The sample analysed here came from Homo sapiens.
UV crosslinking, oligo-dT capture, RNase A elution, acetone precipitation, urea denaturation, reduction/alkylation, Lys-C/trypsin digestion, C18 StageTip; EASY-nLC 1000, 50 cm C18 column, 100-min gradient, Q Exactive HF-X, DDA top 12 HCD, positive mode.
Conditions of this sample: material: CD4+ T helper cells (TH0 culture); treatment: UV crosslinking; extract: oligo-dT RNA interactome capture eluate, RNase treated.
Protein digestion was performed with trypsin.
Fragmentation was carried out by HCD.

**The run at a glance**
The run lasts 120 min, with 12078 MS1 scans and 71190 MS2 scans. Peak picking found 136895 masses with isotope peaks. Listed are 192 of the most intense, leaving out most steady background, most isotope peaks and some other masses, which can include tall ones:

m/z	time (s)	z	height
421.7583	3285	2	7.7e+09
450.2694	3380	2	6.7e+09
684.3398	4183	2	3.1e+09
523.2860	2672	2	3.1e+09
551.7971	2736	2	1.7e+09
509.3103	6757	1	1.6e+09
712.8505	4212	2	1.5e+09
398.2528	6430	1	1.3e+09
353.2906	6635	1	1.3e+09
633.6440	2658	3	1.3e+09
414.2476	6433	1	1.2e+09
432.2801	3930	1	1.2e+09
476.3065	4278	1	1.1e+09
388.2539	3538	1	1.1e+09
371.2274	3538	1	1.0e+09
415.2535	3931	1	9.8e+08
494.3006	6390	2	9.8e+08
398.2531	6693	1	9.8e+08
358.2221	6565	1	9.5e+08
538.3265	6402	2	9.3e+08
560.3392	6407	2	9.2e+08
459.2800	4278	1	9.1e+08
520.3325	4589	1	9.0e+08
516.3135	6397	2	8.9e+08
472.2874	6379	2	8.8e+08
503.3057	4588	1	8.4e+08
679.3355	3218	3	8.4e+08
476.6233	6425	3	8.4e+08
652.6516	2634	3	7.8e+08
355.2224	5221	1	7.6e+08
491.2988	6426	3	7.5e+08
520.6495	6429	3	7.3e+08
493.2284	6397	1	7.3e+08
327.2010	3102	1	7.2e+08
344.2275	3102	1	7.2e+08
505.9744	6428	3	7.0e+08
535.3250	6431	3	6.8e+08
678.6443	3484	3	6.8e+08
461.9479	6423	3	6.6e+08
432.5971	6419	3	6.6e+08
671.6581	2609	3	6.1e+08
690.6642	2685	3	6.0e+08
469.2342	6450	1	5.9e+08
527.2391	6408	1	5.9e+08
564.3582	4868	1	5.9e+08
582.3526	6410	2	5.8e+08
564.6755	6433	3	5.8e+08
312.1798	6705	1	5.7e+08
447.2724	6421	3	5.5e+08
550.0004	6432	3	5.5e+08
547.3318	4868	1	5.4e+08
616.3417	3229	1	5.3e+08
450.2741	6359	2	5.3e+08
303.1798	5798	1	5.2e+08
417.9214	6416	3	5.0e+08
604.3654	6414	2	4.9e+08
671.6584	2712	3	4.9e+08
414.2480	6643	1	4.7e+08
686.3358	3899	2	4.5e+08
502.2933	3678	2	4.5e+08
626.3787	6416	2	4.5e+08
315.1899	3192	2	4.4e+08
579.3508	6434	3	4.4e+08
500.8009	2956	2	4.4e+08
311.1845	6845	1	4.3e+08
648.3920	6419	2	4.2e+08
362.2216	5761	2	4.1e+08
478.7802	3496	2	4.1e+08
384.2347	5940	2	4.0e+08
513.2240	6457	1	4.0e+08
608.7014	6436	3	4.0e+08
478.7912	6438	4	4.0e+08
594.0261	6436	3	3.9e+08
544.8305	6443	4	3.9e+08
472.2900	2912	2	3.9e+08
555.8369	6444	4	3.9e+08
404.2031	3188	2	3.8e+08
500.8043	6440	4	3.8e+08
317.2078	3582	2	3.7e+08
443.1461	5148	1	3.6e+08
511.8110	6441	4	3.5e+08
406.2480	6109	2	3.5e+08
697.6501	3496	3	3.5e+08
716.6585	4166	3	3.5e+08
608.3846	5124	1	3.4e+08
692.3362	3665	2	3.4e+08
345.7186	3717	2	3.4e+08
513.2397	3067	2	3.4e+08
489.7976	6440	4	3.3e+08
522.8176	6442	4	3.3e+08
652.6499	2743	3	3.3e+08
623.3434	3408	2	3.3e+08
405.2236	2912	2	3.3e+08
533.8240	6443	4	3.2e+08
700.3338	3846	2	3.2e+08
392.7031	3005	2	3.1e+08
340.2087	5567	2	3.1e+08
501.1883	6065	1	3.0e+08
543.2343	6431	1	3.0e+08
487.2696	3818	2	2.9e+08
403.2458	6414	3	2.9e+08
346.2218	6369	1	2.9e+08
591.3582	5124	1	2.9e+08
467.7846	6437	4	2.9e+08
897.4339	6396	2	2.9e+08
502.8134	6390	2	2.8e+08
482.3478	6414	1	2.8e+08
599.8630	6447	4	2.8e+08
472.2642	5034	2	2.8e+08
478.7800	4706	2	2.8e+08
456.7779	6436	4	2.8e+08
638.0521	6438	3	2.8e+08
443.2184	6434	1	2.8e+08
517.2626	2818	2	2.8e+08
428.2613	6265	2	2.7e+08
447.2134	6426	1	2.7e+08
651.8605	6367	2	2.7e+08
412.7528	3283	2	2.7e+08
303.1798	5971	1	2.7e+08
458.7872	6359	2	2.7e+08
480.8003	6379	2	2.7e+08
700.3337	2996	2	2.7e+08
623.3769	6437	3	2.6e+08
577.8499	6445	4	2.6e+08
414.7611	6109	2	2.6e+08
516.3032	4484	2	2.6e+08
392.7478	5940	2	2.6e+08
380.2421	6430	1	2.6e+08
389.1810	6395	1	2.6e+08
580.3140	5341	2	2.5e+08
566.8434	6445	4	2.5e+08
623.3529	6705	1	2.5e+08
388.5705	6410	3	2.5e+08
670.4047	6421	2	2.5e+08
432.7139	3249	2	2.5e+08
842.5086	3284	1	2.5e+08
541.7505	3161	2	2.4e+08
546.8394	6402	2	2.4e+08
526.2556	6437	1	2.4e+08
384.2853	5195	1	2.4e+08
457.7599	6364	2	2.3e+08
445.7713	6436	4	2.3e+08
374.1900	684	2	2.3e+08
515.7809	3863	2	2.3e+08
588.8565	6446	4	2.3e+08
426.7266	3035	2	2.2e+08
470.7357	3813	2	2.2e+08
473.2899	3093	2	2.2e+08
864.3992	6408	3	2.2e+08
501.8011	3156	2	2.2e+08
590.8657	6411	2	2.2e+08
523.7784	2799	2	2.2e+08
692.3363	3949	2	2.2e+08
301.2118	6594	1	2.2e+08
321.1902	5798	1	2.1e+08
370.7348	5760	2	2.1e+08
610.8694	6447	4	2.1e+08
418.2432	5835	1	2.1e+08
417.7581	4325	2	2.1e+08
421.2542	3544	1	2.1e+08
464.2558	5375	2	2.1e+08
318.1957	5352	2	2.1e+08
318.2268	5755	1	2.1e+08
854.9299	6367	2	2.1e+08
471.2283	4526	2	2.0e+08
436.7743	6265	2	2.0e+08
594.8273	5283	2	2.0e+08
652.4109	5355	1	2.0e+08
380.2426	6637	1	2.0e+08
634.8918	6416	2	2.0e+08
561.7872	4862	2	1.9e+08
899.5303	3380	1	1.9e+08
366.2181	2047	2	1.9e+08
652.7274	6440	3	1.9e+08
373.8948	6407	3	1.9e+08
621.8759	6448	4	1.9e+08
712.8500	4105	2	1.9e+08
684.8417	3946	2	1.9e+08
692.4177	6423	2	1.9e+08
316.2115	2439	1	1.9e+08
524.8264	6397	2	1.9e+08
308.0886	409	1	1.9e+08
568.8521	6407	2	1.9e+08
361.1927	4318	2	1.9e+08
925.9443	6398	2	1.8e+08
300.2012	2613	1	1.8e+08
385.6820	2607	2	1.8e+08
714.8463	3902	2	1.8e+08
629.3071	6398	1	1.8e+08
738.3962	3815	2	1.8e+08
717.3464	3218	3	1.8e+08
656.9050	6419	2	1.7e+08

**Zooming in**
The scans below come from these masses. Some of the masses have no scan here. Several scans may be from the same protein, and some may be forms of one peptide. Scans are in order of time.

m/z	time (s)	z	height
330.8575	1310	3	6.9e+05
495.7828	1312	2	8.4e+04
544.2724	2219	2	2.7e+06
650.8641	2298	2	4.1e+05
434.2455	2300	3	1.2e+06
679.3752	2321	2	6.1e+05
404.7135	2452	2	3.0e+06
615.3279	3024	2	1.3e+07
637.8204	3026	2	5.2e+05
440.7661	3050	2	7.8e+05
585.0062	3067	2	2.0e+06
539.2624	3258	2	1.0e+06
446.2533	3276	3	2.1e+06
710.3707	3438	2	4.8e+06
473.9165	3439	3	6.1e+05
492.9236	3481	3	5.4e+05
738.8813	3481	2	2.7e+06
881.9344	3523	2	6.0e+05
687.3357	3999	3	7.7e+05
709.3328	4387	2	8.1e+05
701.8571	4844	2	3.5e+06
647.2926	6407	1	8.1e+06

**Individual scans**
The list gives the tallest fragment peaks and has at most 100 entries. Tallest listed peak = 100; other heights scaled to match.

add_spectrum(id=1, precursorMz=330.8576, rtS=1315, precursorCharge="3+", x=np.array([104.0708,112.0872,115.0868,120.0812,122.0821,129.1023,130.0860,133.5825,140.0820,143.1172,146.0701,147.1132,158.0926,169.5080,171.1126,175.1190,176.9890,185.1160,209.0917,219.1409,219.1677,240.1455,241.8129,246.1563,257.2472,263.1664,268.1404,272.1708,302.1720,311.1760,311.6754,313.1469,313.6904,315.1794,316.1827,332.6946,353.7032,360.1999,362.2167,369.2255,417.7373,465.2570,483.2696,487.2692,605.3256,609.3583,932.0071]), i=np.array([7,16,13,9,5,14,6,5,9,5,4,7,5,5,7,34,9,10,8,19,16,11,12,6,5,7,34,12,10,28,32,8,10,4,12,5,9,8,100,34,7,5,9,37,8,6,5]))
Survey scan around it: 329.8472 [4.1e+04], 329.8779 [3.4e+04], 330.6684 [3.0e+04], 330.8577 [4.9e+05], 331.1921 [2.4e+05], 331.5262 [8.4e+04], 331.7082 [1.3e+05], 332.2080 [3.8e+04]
Best match: [Gln->pyro-Glu]-QRPTRPPR (0.99)
Peaks accounted for: y(6)++ at 362.2167 | y(1) at 175.1190 | y(3) at 369.2255 | b(2) at 268.1404 | b(5)++ at 311.6754 | imm(R-NH3) at 112.0872 | y(6)+++ at 241.8129 | y(2) at 272.1708 | a(2) at 240.1455 | y(3)++ at 185.1160 | y(5)++ at 313.6904 | y(6)-NH3++ at 353.7032 | b(6)++ at 360.1999 | y(4)++ at 263.1664 | y(1)-NH3 at 158.0926

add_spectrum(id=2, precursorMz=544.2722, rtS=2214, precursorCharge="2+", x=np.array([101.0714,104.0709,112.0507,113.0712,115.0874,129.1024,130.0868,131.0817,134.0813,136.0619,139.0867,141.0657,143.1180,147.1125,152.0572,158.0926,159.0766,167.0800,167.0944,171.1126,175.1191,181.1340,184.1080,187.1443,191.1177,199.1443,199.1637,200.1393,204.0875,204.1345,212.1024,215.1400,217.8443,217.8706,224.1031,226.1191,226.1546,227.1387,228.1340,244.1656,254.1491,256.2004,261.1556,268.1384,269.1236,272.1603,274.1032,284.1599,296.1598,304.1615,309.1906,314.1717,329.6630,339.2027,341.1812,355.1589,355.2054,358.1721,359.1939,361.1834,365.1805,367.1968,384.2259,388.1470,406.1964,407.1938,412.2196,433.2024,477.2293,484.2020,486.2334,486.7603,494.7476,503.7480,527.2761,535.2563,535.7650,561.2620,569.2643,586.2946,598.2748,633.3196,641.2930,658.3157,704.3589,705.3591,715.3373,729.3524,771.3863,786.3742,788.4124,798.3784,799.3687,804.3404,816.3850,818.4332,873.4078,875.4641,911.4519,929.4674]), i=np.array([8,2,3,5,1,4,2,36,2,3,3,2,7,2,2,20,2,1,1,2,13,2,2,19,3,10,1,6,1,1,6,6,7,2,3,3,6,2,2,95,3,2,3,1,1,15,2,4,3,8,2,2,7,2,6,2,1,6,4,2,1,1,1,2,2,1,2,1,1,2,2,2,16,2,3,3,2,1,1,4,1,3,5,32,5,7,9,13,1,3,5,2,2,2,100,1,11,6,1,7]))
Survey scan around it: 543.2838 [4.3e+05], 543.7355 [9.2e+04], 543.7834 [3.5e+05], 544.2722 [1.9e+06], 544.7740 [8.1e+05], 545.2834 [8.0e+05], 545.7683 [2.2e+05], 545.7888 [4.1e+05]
Best match: [Carbamidomethyl]-TLSAPQEER (0.75) / something else (0.25)
Peaks accounted for: y(7) at 816.3850 | a(2) at 244.1656 | a(1) at 131.0817 | y(5) at 658.3157 | y(1)-NH3 at 158.0926 | b(2) at 272.1603 | y(6) at 729.3524 | y(1) at 175.1191 | y(2) at 304.1615 | imm(Q) at 101.0714 | y(8) at 929.4674 | y(5)++ at 329.6630 | b(3)-H2O at 341.1812 | y(5)-NH3 at 641.2930 | b(3) at 359.1939 | PQ internal at 226.1191 | b(2)-H2O at 254.1491 | b(4)-H2O at 412.2196 | PQE internal at 355.1589 | b(1) at 159.0766 | parent-NH3++ at 535.7650 | y(7)-H2O at 798.3784 | PQEE internal at 484.2020 | y(3) at 433.2024 | y(6)++ at 365.1805 | y(8)-H2O at 911.4519 | y(4) at 561.2620

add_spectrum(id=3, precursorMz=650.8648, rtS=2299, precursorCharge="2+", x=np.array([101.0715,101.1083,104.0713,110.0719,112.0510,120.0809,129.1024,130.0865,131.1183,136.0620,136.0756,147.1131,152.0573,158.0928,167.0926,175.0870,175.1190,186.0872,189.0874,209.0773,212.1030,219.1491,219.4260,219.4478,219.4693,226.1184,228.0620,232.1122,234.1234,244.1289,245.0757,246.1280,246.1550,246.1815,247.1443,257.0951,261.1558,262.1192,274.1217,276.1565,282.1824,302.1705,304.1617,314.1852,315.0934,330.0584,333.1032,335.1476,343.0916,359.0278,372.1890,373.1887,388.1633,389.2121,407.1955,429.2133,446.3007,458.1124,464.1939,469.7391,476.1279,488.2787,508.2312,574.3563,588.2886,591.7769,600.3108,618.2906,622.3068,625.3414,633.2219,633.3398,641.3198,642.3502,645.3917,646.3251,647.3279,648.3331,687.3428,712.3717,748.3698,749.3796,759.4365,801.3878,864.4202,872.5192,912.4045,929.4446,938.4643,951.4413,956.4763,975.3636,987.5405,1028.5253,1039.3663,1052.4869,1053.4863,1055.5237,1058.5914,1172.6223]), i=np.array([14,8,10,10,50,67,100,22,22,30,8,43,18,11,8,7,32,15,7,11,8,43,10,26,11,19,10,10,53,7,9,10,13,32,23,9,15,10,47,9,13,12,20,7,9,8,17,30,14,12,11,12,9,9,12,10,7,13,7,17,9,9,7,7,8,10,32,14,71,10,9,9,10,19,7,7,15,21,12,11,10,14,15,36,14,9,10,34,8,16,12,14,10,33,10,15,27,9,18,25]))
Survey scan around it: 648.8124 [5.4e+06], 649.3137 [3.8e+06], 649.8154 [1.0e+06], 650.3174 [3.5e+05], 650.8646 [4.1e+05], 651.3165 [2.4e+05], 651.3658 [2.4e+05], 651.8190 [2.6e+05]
Best match: KNADLNAQTVVK (0.99)
Peaks accounted for: y(1)-H2O at 129.1024 | y(1) at 147.1131 | y(2) at 246.1815 | y(11) at 1172.6223 | y(1)-NH3 at 130.0865 | parent-NH3++ at 642.3502 | b(2)-NH3 at 226.1184 | y(10) at 1058.5914 | b(9)-H2O++ at 469.7391 | y(7) at 759.4365 | imm(Q) at 101.0715 | b(9) at 956.4763 | b(4) at 429.2133 | y(9) at 987.5405 | y(8) at 872.5192 | a(1) at 101.1083 | b(9)-H2O at 938.4643 | y(5) at 574.3563 | y(4) at 446.3007 | y(6) at 645.3917 | b(3) at 314.1852

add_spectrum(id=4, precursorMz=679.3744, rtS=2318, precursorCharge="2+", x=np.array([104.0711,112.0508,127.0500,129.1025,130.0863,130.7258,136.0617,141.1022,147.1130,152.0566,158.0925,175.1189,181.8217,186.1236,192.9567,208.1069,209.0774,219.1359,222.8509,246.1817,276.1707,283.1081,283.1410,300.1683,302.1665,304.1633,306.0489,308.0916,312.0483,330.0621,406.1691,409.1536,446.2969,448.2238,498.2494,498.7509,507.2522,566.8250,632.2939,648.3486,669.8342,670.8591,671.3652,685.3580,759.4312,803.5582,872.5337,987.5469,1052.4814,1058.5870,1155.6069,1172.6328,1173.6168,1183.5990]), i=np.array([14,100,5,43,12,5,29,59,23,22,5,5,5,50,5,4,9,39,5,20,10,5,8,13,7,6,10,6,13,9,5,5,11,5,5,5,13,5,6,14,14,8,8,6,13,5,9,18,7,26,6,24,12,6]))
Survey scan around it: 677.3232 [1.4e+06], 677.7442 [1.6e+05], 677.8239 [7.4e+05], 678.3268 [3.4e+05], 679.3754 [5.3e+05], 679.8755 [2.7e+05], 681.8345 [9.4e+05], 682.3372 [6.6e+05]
Against scan 3, this peptide measures about 57.02 Da heavier. Recurring here: that scan's y(1), y(2), y(4), y(7), y(8), y(9), y(10) and y(11).
Best match: [Carbamidomethyl]-KNADLNAQTVVK (0.85) / something else (0.15)
Peaks accounted for: b(1) at 186.1236 | y(1)-H2O at 129.1025 | y(10) at 1058.5870 | y(11) at 1172.6328 | y(1) at 147.1130 | y(2) at 246.1817 | y(9) at 987.5469 | b(2) at 300.1683 | b(9)++ at 507.2522 | y(7) at 759.4312 | y(1)-NH3 at 130.0863 | y(4) at 446.2969 | y(8) at 872.5337 | parent-NH3++ isotope at 671.3652 | parent-NH3++ at 670.8591 | b(2)-NH3 at 283.1410 | y(11)-NH3 at 1155.6069 | b(9)-H2O++ isotope at 498.7509 | b(9)-H2O++ at 498.2494 | b(8)-NH3++ at 448.2238

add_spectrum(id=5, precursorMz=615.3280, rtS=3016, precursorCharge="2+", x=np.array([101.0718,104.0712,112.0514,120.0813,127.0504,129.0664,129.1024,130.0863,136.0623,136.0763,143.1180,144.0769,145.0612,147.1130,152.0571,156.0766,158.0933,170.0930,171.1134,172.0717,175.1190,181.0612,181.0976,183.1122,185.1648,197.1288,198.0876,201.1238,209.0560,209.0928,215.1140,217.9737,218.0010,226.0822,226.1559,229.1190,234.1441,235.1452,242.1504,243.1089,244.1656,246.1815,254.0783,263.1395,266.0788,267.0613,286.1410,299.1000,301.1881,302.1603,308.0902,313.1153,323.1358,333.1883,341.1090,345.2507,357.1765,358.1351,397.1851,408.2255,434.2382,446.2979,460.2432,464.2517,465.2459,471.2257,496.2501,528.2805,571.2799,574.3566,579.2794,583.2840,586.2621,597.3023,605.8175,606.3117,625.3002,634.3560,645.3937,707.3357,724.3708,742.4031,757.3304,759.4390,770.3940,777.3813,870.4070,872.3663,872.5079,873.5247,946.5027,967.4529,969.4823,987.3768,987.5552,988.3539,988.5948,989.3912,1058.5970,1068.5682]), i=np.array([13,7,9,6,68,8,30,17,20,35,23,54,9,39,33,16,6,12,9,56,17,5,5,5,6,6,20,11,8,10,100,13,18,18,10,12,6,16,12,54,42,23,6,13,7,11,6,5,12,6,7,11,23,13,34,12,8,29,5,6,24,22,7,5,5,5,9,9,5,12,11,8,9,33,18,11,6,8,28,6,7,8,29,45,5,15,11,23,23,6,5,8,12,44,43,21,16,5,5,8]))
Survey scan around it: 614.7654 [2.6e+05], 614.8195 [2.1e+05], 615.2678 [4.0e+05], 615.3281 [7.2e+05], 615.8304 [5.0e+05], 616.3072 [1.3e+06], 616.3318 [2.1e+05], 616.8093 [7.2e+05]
Relative to scan 3, this peptide measures about 71.07 Da lighter. Shared peaks include that scan's y(1), y(2), y(4), y(5), y(6), y(7) and y(9). Moved by the same mass: that scan's b(3) to 243.1089 (b(2) here), b(4) to 358.1351 (b(3) here).
Best match: [Carbamidomethyl]-NADLNAQTVVK (0.75) / something else (0.25)
Peaks accounted for: a(2) at 215.1140 | b(1) at 172.0717 | b(2) at 243.1089 | a(1) at 144.0769 | y(7) at 759.4390 | y(9) at 987.5552 | y(1) at 147.1130 | b(3)-NH3 at 341.1090 | y(1)-H2O at 129.1024 | b(3) at 358.1351 | y(6) at 645.3937 | y(2) at 246.1815 | y(4) at 446.2979 | b(2)-NH3 at 226.0822 | y(1)-NH3 at 130.0863 | imm(Q) at 101.0718 | y(3) at 345.2507 | y(5) at 574.3566 | b(9)-NH3 at 967.4529 | y(7)-NH3 at 742.4031 | b(4) at 471.2257

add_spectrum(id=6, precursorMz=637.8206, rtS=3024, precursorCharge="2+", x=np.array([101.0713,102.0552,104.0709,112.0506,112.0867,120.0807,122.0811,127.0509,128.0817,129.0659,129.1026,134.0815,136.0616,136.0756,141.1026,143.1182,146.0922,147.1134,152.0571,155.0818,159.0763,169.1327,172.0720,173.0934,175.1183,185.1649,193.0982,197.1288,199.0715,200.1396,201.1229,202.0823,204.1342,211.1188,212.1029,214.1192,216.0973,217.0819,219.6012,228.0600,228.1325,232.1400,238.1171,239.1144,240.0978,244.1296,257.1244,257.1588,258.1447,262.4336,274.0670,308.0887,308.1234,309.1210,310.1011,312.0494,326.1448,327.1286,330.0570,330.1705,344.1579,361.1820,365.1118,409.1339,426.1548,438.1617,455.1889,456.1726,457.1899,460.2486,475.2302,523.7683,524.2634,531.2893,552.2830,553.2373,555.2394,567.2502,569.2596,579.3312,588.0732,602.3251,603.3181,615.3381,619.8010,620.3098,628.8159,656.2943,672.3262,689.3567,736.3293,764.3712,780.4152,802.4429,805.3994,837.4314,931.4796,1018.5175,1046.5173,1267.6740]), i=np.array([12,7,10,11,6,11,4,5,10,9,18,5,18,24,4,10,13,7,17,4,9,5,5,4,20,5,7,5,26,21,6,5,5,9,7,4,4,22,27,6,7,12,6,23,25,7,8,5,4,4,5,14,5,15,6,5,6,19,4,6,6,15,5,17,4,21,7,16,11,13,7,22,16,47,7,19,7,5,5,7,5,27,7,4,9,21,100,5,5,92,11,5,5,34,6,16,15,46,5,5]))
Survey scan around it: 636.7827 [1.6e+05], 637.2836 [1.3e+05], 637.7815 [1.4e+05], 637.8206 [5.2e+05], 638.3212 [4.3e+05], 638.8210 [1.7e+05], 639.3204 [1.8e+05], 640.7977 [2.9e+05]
Best match: QQSEISAAVE[Carbamidomethyl]R (0.75) / something else (0.25)
Peaks accounted for: parent-H2O++ at 628.8159 | y(6) at 689.3567 | y(4) at 531.2893 | y(9) at 1018.5175 | y(7) at 802.4429 | y(5) at 602.3251 | SE-H2O internal at 199.0715 | b(2)-NH3 at 240.0978 | b(2)-H2O at 239.1144 | SE internal at 217.0819 | y(1) at 175.1183 | b(3)-NH3 at 327.1286 | b(4)-NH3 at 456.1726 | y(8) at 931.4796 | y(2) at 361.1820 | y(3) at 460.2486 | a(1) at 101.0713 | SA internal at 159.0763 | b(2) at 257.1244 | b(4)-H2O at 455.1889 | imm(E) at 102.0552 | imm(R-NH3) at 112.0867 | b(3)-H2O at 326.1448 | IS internal at 201.1229 | b(3) at 344.1579 | b(5)-NH3 at 569.2596 | b(6)-NH3 at 656.2943 | y(6)-NH3 at 672.3262 | QS internal at 216.0973

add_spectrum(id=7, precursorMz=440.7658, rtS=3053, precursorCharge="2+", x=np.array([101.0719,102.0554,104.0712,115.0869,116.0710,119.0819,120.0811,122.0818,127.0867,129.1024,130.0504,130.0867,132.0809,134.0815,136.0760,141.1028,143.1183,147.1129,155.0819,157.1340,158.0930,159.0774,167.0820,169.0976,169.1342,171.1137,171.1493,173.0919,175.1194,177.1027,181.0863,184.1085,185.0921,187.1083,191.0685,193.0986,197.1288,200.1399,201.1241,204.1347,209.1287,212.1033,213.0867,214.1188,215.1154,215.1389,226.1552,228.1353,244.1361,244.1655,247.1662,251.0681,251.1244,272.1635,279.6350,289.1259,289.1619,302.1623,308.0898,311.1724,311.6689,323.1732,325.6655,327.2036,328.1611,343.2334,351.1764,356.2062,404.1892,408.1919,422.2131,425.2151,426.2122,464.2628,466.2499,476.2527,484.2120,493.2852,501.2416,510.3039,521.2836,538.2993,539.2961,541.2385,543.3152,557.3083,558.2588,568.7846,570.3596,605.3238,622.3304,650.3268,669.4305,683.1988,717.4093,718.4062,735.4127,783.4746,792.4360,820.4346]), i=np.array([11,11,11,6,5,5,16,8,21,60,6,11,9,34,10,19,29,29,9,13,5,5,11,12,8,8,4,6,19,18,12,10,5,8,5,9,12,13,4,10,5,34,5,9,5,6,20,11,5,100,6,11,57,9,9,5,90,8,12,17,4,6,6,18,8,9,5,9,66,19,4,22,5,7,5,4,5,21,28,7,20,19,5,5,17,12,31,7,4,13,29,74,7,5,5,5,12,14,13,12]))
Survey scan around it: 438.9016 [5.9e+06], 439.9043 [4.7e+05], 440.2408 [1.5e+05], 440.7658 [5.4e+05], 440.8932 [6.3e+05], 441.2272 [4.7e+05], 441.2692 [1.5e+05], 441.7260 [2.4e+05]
Best match: PNVNIVPK (0.99)
Peaks accounted for: y(2) at 244.1655 | y(1)-H2O at 129.1024 | b(2) at 212.1033 | y(1) at 147.1129 | b(4) at 425.2151 | y(2)-H2O at 226.1552 | b(4)-NH3 at 408.1919 | b(5) at 538.2993 | b(3) at 311.1724 | y(7) at 783.4746 | y(1)-NH3 at 130.0867 | a(2) at 184.1085 | y(3) at 343.2334 | a(5) at 510.3039 | y(6) at 669.4305 | y(5) at 570.3596

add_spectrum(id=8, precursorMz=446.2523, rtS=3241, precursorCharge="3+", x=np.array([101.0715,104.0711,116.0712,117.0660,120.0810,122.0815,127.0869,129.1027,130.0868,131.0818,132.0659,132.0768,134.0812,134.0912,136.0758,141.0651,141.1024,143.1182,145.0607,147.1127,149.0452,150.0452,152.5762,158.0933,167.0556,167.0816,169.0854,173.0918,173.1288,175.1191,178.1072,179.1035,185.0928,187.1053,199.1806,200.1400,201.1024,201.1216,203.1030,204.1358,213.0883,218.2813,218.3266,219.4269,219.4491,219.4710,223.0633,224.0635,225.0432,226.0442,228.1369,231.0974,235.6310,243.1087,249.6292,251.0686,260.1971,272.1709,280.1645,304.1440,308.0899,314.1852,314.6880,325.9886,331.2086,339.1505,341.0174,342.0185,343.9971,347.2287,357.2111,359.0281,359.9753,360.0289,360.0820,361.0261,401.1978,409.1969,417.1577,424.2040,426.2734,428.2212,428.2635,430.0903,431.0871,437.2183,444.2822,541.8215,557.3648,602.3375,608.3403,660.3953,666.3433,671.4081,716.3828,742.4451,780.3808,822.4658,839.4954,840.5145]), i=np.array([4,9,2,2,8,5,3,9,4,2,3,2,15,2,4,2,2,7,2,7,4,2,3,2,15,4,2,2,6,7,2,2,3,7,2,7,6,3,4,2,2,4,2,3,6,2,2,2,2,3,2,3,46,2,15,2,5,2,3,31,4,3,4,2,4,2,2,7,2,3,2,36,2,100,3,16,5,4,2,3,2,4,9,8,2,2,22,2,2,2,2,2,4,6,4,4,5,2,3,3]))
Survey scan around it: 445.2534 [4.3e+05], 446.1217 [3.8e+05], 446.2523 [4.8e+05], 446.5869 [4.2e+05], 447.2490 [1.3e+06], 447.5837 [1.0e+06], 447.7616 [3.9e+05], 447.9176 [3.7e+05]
Best match: RM[Oxidation]PPPANLPSLK (0.99)
Peaks accounted for: b(2) at 304.1440 | y(4) at 444.2822 | b(4)++ at 249.6292 | y(1)-H2O at 129.1027 | y(1) at 147.1127 | y(6) at 671.4081 | b(3)++ at 201.1024 | b(7) at 780.3808 | y(2) at 260.1971 | b(3) at 401.1978 | y(7) at 742.4451 | y(1)-NH3 at 130.0868 | b(7)-CH4SO at 716.3828 | b(6) at 666.3433 | y(8) at 839.4954 | b(2)++ at 152.5762 | y(3) at 347.2287 | y(5) at 557.3648 | y(4)-H2O at 426.2734 | b(6)-CH4SO at 602.3375 | y(8)-NH3 at 822.4658

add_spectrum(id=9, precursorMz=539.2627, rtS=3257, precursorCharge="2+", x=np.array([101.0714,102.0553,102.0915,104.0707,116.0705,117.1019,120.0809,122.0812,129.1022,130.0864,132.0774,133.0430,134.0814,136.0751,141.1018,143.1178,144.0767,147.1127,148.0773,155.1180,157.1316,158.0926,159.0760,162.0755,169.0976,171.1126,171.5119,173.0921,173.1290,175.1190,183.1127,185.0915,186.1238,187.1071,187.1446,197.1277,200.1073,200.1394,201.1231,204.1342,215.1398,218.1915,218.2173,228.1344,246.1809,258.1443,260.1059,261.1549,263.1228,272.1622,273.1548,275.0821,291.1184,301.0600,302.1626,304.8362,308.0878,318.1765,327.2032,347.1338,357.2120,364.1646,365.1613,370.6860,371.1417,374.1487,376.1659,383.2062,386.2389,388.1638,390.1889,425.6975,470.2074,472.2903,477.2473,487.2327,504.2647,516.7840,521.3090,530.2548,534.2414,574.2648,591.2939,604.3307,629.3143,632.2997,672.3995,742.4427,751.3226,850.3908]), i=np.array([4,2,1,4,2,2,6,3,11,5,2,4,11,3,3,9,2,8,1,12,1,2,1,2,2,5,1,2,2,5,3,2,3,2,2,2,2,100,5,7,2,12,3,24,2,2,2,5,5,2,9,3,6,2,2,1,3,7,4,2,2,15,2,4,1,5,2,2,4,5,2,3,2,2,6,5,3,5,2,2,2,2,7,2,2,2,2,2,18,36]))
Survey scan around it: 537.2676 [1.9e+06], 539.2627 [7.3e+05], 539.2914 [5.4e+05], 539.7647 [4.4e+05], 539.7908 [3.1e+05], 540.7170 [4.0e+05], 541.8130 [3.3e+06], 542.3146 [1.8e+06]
Best match: [Carbamidomethyl]-GIVC[Carbamidomethyl]NLC[Carbamidomethyl]GK (0.70) / something else (0.30)
Peaks accounted for: a(2) at 200.1394 | y(7) at 850.3908 | b(2) at 228.1344 | y(6) at 751.3226 | y(3) at 364.1646 | y(1)-H2O at 129.1022 | y(1) at 147.1127 | y(5) at 591.2939 | y(2) at 204.1342 | y(4) at 477.2473 | b(4) at 487.2327 | C[Carbamidomethyl]NL internal at 388.1638 | y(1)-NH3 at 130.0864 | VC[Carbamidomethyl]N internal at 374.1487 | b(3) at 327.2032 | imm(C(cam)) at 133.0430 | y(2)-H2O at 186.1238 | y(7)++ at 425.6975 | C[Carbamidomethyl]N internal at 275.0821 | VC[Carbamidomethyl] internal at 260.1059 | y(2)-NH3 at 187.1071 | parent-H2O++ at 530.2548 | y(6)++ at 376.1659 | y(5)-NH3 at 574.2648

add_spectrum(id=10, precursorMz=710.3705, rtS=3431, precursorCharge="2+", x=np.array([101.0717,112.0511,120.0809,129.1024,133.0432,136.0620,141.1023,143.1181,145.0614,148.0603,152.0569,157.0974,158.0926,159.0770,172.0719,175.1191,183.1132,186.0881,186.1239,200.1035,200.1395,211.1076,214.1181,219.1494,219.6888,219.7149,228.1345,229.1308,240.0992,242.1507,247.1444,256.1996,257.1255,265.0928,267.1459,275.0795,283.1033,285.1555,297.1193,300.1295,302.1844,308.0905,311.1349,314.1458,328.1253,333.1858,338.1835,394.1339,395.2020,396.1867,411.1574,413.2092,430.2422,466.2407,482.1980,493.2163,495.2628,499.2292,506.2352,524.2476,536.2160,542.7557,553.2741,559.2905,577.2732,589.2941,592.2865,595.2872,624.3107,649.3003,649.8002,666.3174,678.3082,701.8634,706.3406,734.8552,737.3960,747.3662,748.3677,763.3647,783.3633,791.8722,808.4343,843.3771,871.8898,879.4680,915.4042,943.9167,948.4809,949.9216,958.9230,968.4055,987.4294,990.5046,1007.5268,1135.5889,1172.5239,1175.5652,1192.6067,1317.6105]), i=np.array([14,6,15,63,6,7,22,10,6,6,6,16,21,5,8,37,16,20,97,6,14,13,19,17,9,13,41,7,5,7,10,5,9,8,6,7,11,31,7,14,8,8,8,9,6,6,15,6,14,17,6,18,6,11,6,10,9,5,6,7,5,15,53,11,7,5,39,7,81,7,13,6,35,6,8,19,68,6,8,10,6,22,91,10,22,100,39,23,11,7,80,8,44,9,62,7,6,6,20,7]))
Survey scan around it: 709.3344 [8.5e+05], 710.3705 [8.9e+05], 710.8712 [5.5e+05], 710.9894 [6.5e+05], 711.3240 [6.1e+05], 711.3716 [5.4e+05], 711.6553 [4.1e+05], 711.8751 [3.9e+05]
Best match: LNGQQAALASQYR (0.99)
Peaks accounted for: y(8) at 879.4680 | y(7) at 808.4343 | y(5) at 624.3107 | y(6) at 737.3960 | y(9) at 1007.5268 | y(4) at 553.2741 | b(2) at 228.1345 | y(1) at 175.1191 | b(3) at 285.1555 | y(1)-NH3 at 158.0926 | y(11) at 1192.6067 | GQ internal at 186.0881 | b(4)-NH3 at 396.1867 | y(2) at 338.1835 | imm(Q) at 101.0717 | b(4)-H2O at 395.2020 | NGQ internal at 300.1295 | a(2) at 200.1395 | b(2)-NH3 at 211.1076 | y(3) at 466.2407 | y(10)-H2O++ at 559.2905 | GQQ internal at 314.1458 | QQ internal at 257.1255 | y(9)-NH3 at 990.5046 | y(9)-H2O++ at 495.2628 | NG internal at 172.0719 | y(10) at 1135.5889 | b(6)-NH3 at 595.2872 | QQ-CO internal at 229.1308 | b(5)-NH3 at 524.2476 | parent-NH3++ at 701.8634 | b(3)-H2O at 267.1459 | b(7)-NH3 at 666.3174 | QA internal at 200.1035 | AS internal at 159.0770

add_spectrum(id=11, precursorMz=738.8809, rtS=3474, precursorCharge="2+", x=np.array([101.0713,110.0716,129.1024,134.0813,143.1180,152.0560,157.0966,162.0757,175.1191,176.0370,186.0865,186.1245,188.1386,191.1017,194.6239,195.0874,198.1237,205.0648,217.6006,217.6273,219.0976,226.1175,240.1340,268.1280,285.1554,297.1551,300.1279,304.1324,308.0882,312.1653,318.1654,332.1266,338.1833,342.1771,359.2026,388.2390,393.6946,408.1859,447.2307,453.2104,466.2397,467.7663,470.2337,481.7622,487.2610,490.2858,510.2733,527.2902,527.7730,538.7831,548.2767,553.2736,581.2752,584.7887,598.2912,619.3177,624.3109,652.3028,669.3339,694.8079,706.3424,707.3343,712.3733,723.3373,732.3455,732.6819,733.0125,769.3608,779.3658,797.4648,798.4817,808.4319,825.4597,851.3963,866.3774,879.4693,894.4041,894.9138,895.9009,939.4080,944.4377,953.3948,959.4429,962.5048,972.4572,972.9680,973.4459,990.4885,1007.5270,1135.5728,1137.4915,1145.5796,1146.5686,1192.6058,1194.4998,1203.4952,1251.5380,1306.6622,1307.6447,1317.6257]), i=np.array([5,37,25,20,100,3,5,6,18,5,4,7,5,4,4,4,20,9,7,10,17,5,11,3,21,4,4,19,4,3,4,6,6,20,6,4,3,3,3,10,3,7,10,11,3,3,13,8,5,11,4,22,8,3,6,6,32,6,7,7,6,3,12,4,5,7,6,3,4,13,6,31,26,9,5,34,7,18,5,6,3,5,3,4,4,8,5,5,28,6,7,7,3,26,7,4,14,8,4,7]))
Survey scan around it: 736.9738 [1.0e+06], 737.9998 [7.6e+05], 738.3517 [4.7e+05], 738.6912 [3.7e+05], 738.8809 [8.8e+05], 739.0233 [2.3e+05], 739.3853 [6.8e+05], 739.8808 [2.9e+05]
Compared with scan 10, the neutral mass is about 57.02 Da heavier. Recurring here: that scan's y(2), y(3), y(4), y(5), y(7), y(8), y(9) and y(11). Shifted by that mass: that scan's b(2) to 285.1554, b(3) to 342.1771.
Best match: [Carbamidomethyl]-LNGQQAALASQYR (0.70) / something else (0.30)
Peaks accounted for: a(1) at 143.1180 | y(8) at 879.4693 | y(5) at 624.3109 | y(7) at 808.4319 | y(9) at 1007.5270 | y(11) at 1192.6058 | y(4) at 553.2736 | b(2) at 285.1554 | b(3) at 342.1771 | y(1) at 175.1191 | b(4) at 470.2337 | b(4)-NH3 at 453.2104 | y(12) at 1306.6622 | b(6) at 669.3339 | y(2) at 338.1833 | b(5) at 598.2912 | b(6)-NH3 at 652.3028 | imm(Q) at 101.0713 | b(7)-NH3 at 723.3373 | NGQ internal at 300.1279 | GQ internal at 186.0865 | y(3) at 466.2397 | b(2)-NH3 at 268.1280

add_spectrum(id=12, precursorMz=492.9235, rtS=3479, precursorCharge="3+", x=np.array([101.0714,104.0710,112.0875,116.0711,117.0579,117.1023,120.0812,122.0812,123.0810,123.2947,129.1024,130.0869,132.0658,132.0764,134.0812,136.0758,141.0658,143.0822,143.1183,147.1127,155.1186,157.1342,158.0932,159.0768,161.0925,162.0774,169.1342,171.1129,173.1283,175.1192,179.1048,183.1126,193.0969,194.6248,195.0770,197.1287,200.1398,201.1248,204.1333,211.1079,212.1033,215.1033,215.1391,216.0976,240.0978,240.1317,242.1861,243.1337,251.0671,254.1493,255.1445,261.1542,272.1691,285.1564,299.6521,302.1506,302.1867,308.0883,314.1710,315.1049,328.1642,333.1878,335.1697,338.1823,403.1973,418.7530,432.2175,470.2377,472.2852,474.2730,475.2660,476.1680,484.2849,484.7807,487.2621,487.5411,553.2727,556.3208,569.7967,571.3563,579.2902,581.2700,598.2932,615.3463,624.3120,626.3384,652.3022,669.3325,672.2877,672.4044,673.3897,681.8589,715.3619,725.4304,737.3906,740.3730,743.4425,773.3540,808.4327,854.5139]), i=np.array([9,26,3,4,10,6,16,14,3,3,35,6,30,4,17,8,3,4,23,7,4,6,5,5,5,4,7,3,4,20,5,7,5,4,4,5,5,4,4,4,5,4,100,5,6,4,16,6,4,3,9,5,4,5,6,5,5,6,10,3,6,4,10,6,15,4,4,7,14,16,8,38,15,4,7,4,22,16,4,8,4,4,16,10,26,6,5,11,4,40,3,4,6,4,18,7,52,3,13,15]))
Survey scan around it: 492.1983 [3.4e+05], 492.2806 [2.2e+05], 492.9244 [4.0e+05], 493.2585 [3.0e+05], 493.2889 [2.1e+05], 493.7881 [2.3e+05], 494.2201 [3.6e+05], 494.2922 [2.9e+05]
Compared with scan 10, this peptide measures about 57.02 Da heavier. Shared peaks include scan 10's y(1), y(2), y(4), y(5), y(6) and y(7). Moved by the same mass: that scan's b(2) to 285.1564.
Best match: [Carbamidomethyl]-LNGQQAALASQYR (0.80) / something else (0.20)
Peaks accounted for: y(5) at 624.3120 | a(1) at 143.1183 | y(4) at 553.2727 | y(1) at 175.1192 | y(6) at 737.3906 | b(5) at 598.2932 | y(7) at 808.4327 | b(6) at 669.3325 | imm(Q) at 101.0714 | imm(Y) at 136.0758 | b(4) at 470.2377 | b(7) at 740.3730 | y(2) at 338.1823 | b(6)-NH3 at 652.3022 | b(2) at 285.1564 | y(1)-NH3 at 158.0932 | b(5)-NH3 at 581.2700 | b(1) at 171.1129 | imm(R-NH3) at 112.0875

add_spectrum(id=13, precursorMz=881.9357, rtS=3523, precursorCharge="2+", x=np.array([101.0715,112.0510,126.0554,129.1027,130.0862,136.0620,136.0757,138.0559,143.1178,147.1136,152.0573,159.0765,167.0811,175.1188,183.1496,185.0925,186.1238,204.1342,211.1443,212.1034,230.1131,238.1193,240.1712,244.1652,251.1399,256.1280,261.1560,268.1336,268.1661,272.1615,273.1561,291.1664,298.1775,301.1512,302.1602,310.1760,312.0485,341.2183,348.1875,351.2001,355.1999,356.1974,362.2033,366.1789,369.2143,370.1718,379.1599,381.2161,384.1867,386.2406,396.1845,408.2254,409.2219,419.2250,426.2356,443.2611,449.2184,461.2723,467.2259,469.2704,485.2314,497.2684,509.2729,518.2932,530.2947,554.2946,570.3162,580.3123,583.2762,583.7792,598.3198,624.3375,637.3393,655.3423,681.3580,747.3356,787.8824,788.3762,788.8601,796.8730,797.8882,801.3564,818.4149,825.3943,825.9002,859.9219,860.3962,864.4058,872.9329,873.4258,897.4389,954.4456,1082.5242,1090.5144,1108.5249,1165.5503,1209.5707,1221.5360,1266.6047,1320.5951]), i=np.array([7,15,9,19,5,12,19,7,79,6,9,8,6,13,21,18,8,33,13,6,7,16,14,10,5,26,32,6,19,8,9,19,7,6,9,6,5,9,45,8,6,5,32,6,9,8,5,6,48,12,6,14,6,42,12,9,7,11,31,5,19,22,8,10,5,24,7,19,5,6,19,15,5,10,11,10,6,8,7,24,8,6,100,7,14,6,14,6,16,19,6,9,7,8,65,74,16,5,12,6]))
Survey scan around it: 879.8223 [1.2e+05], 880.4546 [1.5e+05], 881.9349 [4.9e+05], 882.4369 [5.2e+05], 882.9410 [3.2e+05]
Best match: [Carbamidomethyl]-LPSAQTPNGTDYVASGK (0.60) / LPSAQTPNGTD[Carbamidomethyl]YVASGK (0.15) / something else (0.25)
The fragments leave the site open.
Fragments explained for the first candidate: a(1) at 143.1178 | y(11) at 1108.5249 | PSAQ internal at 384.1867 | y(2) at 204.1342 | y(4) at 362.2033 | PSA internal at 256.1280 | b(5) at 554.2946 | y(16)++ at 796.8730 | b(2) at 268.1661 | imm(Y) at 136.0757 | parent-NH3++ at 873.4258 | y(3) at 291.1664 | y(1)-H2O at 129.1027 | y(12) at 1209.5707 | PSA-H2O internal at 238.1193 | parent-H2O++ at 872.9329 | y(6) at 624.3375 | a(2) at 240.1712 | b(4)-H2O at 408.2254 | b(4) at 426.2356 | y(5) at 461.2723 | b(6) at 655.3423 | y(3)-H2O at 273.1561 | y(5)-H2O at 443.2611 | y(11)-H2O at 1090.5144 | TPNG internal at 370.1718 | y(2)-H2O at 186.1238 | y(16)-NH3++ at 788.3762 | imm(Q) at 101.0715 | y(9)++ at 449.2184 | b(3) at 355.1999 | y(9) at 897.4389 | y(13)-NH3 at 1320.5951 | y(16)-H2O++ at 787.8824 | y(1) at 147.1136 | AQT internal at 301.1512 | y(1)-NH3 at 130.0862 | b(6)-H2O at 637.3393

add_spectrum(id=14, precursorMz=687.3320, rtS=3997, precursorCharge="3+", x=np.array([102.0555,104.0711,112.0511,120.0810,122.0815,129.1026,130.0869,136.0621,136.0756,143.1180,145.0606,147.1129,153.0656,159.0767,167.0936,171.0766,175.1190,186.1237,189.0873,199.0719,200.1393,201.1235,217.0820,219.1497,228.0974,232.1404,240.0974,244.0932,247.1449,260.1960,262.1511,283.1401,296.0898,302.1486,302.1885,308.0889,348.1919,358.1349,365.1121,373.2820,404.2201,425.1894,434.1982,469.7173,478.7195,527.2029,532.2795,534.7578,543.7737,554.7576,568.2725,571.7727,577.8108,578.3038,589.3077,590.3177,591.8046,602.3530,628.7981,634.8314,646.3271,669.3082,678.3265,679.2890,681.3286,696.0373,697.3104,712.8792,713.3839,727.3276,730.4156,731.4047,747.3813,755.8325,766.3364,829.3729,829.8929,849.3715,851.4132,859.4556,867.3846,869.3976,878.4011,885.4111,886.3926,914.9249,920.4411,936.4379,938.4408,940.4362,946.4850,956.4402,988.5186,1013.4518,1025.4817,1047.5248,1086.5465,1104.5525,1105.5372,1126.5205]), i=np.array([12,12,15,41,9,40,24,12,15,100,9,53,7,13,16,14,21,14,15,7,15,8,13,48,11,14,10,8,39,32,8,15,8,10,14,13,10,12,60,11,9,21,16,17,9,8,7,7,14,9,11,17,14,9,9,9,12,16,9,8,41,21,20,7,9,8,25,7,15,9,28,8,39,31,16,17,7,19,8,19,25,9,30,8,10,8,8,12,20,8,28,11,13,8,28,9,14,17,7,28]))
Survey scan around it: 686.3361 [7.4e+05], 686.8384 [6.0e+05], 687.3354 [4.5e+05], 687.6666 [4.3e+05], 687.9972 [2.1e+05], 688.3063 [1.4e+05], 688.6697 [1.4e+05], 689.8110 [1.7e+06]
Best match: [Carbamidomethyl]-LPGQDESTAGTSEQNDILK (0.50) / LPGQD[Carbamidomethyl]ESTAGTSEQNDILK (0.15) / something else (0.35)
The fragments leave the site open.
Fragments explained for the first candidate: a(1) at 143.1180 | y(1) at 147.1129 | y(1)-H2O at 129.1026 | y(2) at 260.1960 | y(6) at 730.4156 | y(8) at 946.4850 | b(6) at 697.3104 | b(8)-H2O at 867.3846 | y(1)-NH3 at 130.0869 | y(7) at 859.4556 | y(10) at 1104.5525 | b(7)-H2O at 766.3364 | y(5) at 602.3530 | y(6)-NH3 at 713.3839 | PGQ internal at 283.1401 | y(10)-H2O++ at 543.7737 | y(10)-H2O at 1086.5465 | imm(E) at 102.0555 | QND internal at 358.1349 | y(18)-H2O++ at 936.4379 | y(3) at 373.2820 | b(9) at 956.4402 | b(5) at 568.2725 | parent-H2O+++ at 681.3286 | y(9) at 1047.5248 | b(8) at 885.4111 | b(10) at 1013.4518

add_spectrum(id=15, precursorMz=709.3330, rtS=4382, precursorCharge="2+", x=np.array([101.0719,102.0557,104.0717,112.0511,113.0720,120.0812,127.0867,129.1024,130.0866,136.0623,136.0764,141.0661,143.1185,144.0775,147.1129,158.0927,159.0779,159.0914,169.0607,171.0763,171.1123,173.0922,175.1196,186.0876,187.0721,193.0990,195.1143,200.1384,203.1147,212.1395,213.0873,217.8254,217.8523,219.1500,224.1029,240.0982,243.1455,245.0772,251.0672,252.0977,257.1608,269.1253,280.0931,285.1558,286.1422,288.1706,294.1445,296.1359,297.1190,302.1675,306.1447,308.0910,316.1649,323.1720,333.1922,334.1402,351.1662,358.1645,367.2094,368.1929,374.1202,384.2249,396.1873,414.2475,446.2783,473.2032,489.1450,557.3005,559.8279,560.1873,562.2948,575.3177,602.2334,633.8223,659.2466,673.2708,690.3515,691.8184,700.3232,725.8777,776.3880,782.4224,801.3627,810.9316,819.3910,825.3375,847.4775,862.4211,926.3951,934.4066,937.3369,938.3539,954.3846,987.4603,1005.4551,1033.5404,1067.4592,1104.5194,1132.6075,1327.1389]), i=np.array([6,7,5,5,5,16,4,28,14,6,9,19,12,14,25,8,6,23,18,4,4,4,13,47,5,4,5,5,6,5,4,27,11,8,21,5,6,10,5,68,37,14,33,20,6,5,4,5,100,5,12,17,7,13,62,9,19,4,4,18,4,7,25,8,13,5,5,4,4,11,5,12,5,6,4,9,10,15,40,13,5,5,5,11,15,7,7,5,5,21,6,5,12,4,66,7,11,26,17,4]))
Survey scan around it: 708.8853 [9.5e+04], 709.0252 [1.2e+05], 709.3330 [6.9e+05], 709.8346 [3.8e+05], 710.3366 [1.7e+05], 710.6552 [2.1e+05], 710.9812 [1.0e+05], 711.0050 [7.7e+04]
Best match: [Carbamidomethyl]-QQVADEDEIWK (0.75) / something else (0.25)
Peaks accounted for: b(2)-NH3 at 297.1190 | y(8) at 1005.4551 | y(2) at 333.1922 | b(1) at 186.0876 | parent-H2O++ at 700.3232 | y(1)-H2O at 129.1024 | y(9) at 1104.5194 | y(1) at 147.1129 | b(3)-NH3 at 396.1873 | imm(W) at 159.0914 | y(7) at 934.4066 | y(6) at 819.3910 | y(1)-NH3 at 130.0866 | y(3) at 446.2783 | VA-CO internal at 143.1185 | y(4) at 575.3177 | b(8)-H2O at 954.3846 | b(9)-H2O at 1067.4592 | y(5) at 690.3515 | DE internal at 245.0772 | a(1) at 158.0927 | y(2)-NH3 at 316.1649 | imm(E) at 102.0557 | b(7)-H2O at 825.3375 | VAD internal at 286.1422 | imm(Q) at 101.0719 | AD-CO internal at 159.0779 | b(2)-H2O at 296.1359 | DEDE internal at 489.1450 | AD internal at 187.0721 | VA internal at 171.1123 | y(4)-H2O at 557.3005 | EDE internal at 374.1202

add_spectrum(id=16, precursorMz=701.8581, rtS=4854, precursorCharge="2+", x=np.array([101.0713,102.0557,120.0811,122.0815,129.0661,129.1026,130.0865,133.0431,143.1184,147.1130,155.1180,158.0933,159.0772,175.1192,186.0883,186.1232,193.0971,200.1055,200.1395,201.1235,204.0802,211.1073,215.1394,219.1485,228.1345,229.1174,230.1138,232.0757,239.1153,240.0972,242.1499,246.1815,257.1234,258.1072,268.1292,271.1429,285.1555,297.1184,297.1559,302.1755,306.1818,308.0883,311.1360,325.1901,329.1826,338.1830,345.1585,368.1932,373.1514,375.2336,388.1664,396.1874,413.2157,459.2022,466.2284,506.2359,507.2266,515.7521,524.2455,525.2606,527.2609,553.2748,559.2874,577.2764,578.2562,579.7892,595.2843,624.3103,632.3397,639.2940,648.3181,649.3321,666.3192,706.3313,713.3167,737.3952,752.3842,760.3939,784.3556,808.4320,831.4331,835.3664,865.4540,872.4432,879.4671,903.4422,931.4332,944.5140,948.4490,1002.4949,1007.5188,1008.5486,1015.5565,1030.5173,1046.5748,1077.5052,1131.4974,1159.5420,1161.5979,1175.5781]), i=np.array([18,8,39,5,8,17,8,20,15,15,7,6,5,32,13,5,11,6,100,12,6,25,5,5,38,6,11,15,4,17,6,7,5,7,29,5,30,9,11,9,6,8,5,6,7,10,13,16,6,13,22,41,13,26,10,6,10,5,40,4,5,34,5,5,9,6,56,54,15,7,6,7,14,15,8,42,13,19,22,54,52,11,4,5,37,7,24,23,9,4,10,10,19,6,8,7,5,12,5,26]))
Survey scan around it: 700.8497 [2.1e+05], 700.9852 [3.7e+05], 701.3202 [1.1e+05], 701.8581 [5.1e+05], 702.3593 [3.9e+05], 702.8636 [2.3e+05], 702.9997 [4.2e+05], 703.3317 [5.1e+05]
Best match: LNGQ[Ammonia-loss]QAALASQYR (0.45) / LNGQQ[Ammonia-loss]AALASQYR (0.25) / something else (0.30)
The fragments leave the site open.
Fragments explained for the first candidate: a(2) at 200.1395 | b(6) at 595.2843 | y(7) at 808.4320 | y(5) at 624.3103 | y(6) at 737.3952 | b(4) at 396.1874 | b(5) at 524.2455 | b(2) at 228.1345 | y(8) at 879.4671 | y(4) at 553.2748 | y(1) at 175.1192 | b(3) at 285.1555 | b(3)-NH3 at 268.1292 | y(11) at 1175.5781 | b(2)-NH3 at 211.1073 | imm(Q) at 101.0713 | Q[Ammonia-loss]Q internal at 240.0972 | a(4) at 368.1932 | b(7) at 666.3192 | y(2) at 338.1830 | y(9) at 1007.5188 | GQ[Ammonia-loss]Q internal at 297.1184 | b(6)-NH3 at 578.2562 | y(1)-NH3 at 158.0933 | b(5)-H2O at 506.2359 | b(6)-H2O at 577.2764 | AS internal at 159.0772 | Q[Ammonia-loss]QA internal at 311.1360

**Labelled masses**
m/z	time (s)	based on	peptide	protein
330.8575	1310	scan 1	[Gln->pyro-Glu]-QRPTRPPR	PRRC2C
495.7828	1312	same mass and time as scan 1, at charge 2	[Gln->pyro-Glu]-QRPTRPPR	PRRC2C
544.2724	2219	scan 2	[Carbamidomethyl]-TLSAPQEER (uncertain)	PRRC2C, if the peptide is right
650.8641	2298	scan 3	KNADLNAQTVVK	PRRC2C
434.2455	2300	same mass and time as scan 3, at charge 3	KNADLNAQTVVK	PRRC2C
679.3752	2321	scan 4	[Carbamidomethyl]-KNADLNAQTVVK	PRRC2C
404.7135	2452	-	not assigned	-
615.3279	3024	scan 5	[Carbamidomethyl]-NADLNAQTVVK (uncertain)	PRRC2C, if the peptide is right
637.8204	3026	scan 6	QQSEISAAVE[Carbamidomethyl]R (uncertain)	PRRC2C, if the peptide is right
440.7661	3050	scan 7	PNVNIVPK	PRRC2C
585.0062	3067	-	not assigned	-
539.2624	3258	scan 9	[Carbamidomethyl]-GIVC[Carbamidomethyl]NLC[Carbamidomethyl]GK (uncertain)	ZCCHC3, if the peptide is right
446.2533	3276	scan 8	RM[Oxidation]PPPANLPSLK	PRRC2C (or a close relative)
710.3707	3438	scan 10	LNGQQAALASQYR	PRRC2C
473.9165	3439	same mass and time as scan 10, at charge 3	LNGQQAALASQYR	PRRC2C
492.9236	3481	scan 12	[Carbamidomethyl]-LNGQQAALASQYR (uncertain)	PRRC2C, if the peptide is right
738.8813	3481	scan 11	[Carbamidomethyl]-LNGQQAALASQYR (uncertain)	PRRC2C, if the peptide is right
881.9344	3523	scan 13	[Carbamidomethyl]-LPSAQTPNGTDYVASGK (uncertain)	PRRC2C, if the peptide is right
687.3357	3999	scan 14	[Carbamidomethyl]-LPGQDESTAGTSEQNDILK (uncertain)	PRRC2C, if the peptide is right
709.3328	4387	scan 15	[Carbamidomethyl]-QQVADEDEIWK (uncertain)	PRRC2C, if the peptide is right
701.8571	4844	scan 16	LNGQ[Ammonia-loss]QAALASQYR (only a guess)	PRRC2C, if the peptide is right
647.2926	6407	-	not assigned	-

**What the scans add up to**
- Scans 1, 3, 4, 7, 8 and 10: 5 peptides of Protein PRRC2C (PRRC2C, Q9Y520). These scans cover residues 53-64, 72-79, 230-242, 1423-1430 and 1515-1526 of its 2896 residues. 1 of the peptides could also come from a close relative. Scans 2, 5, 6, 11, 12, 13, 14, 15 and 16 may belong here too.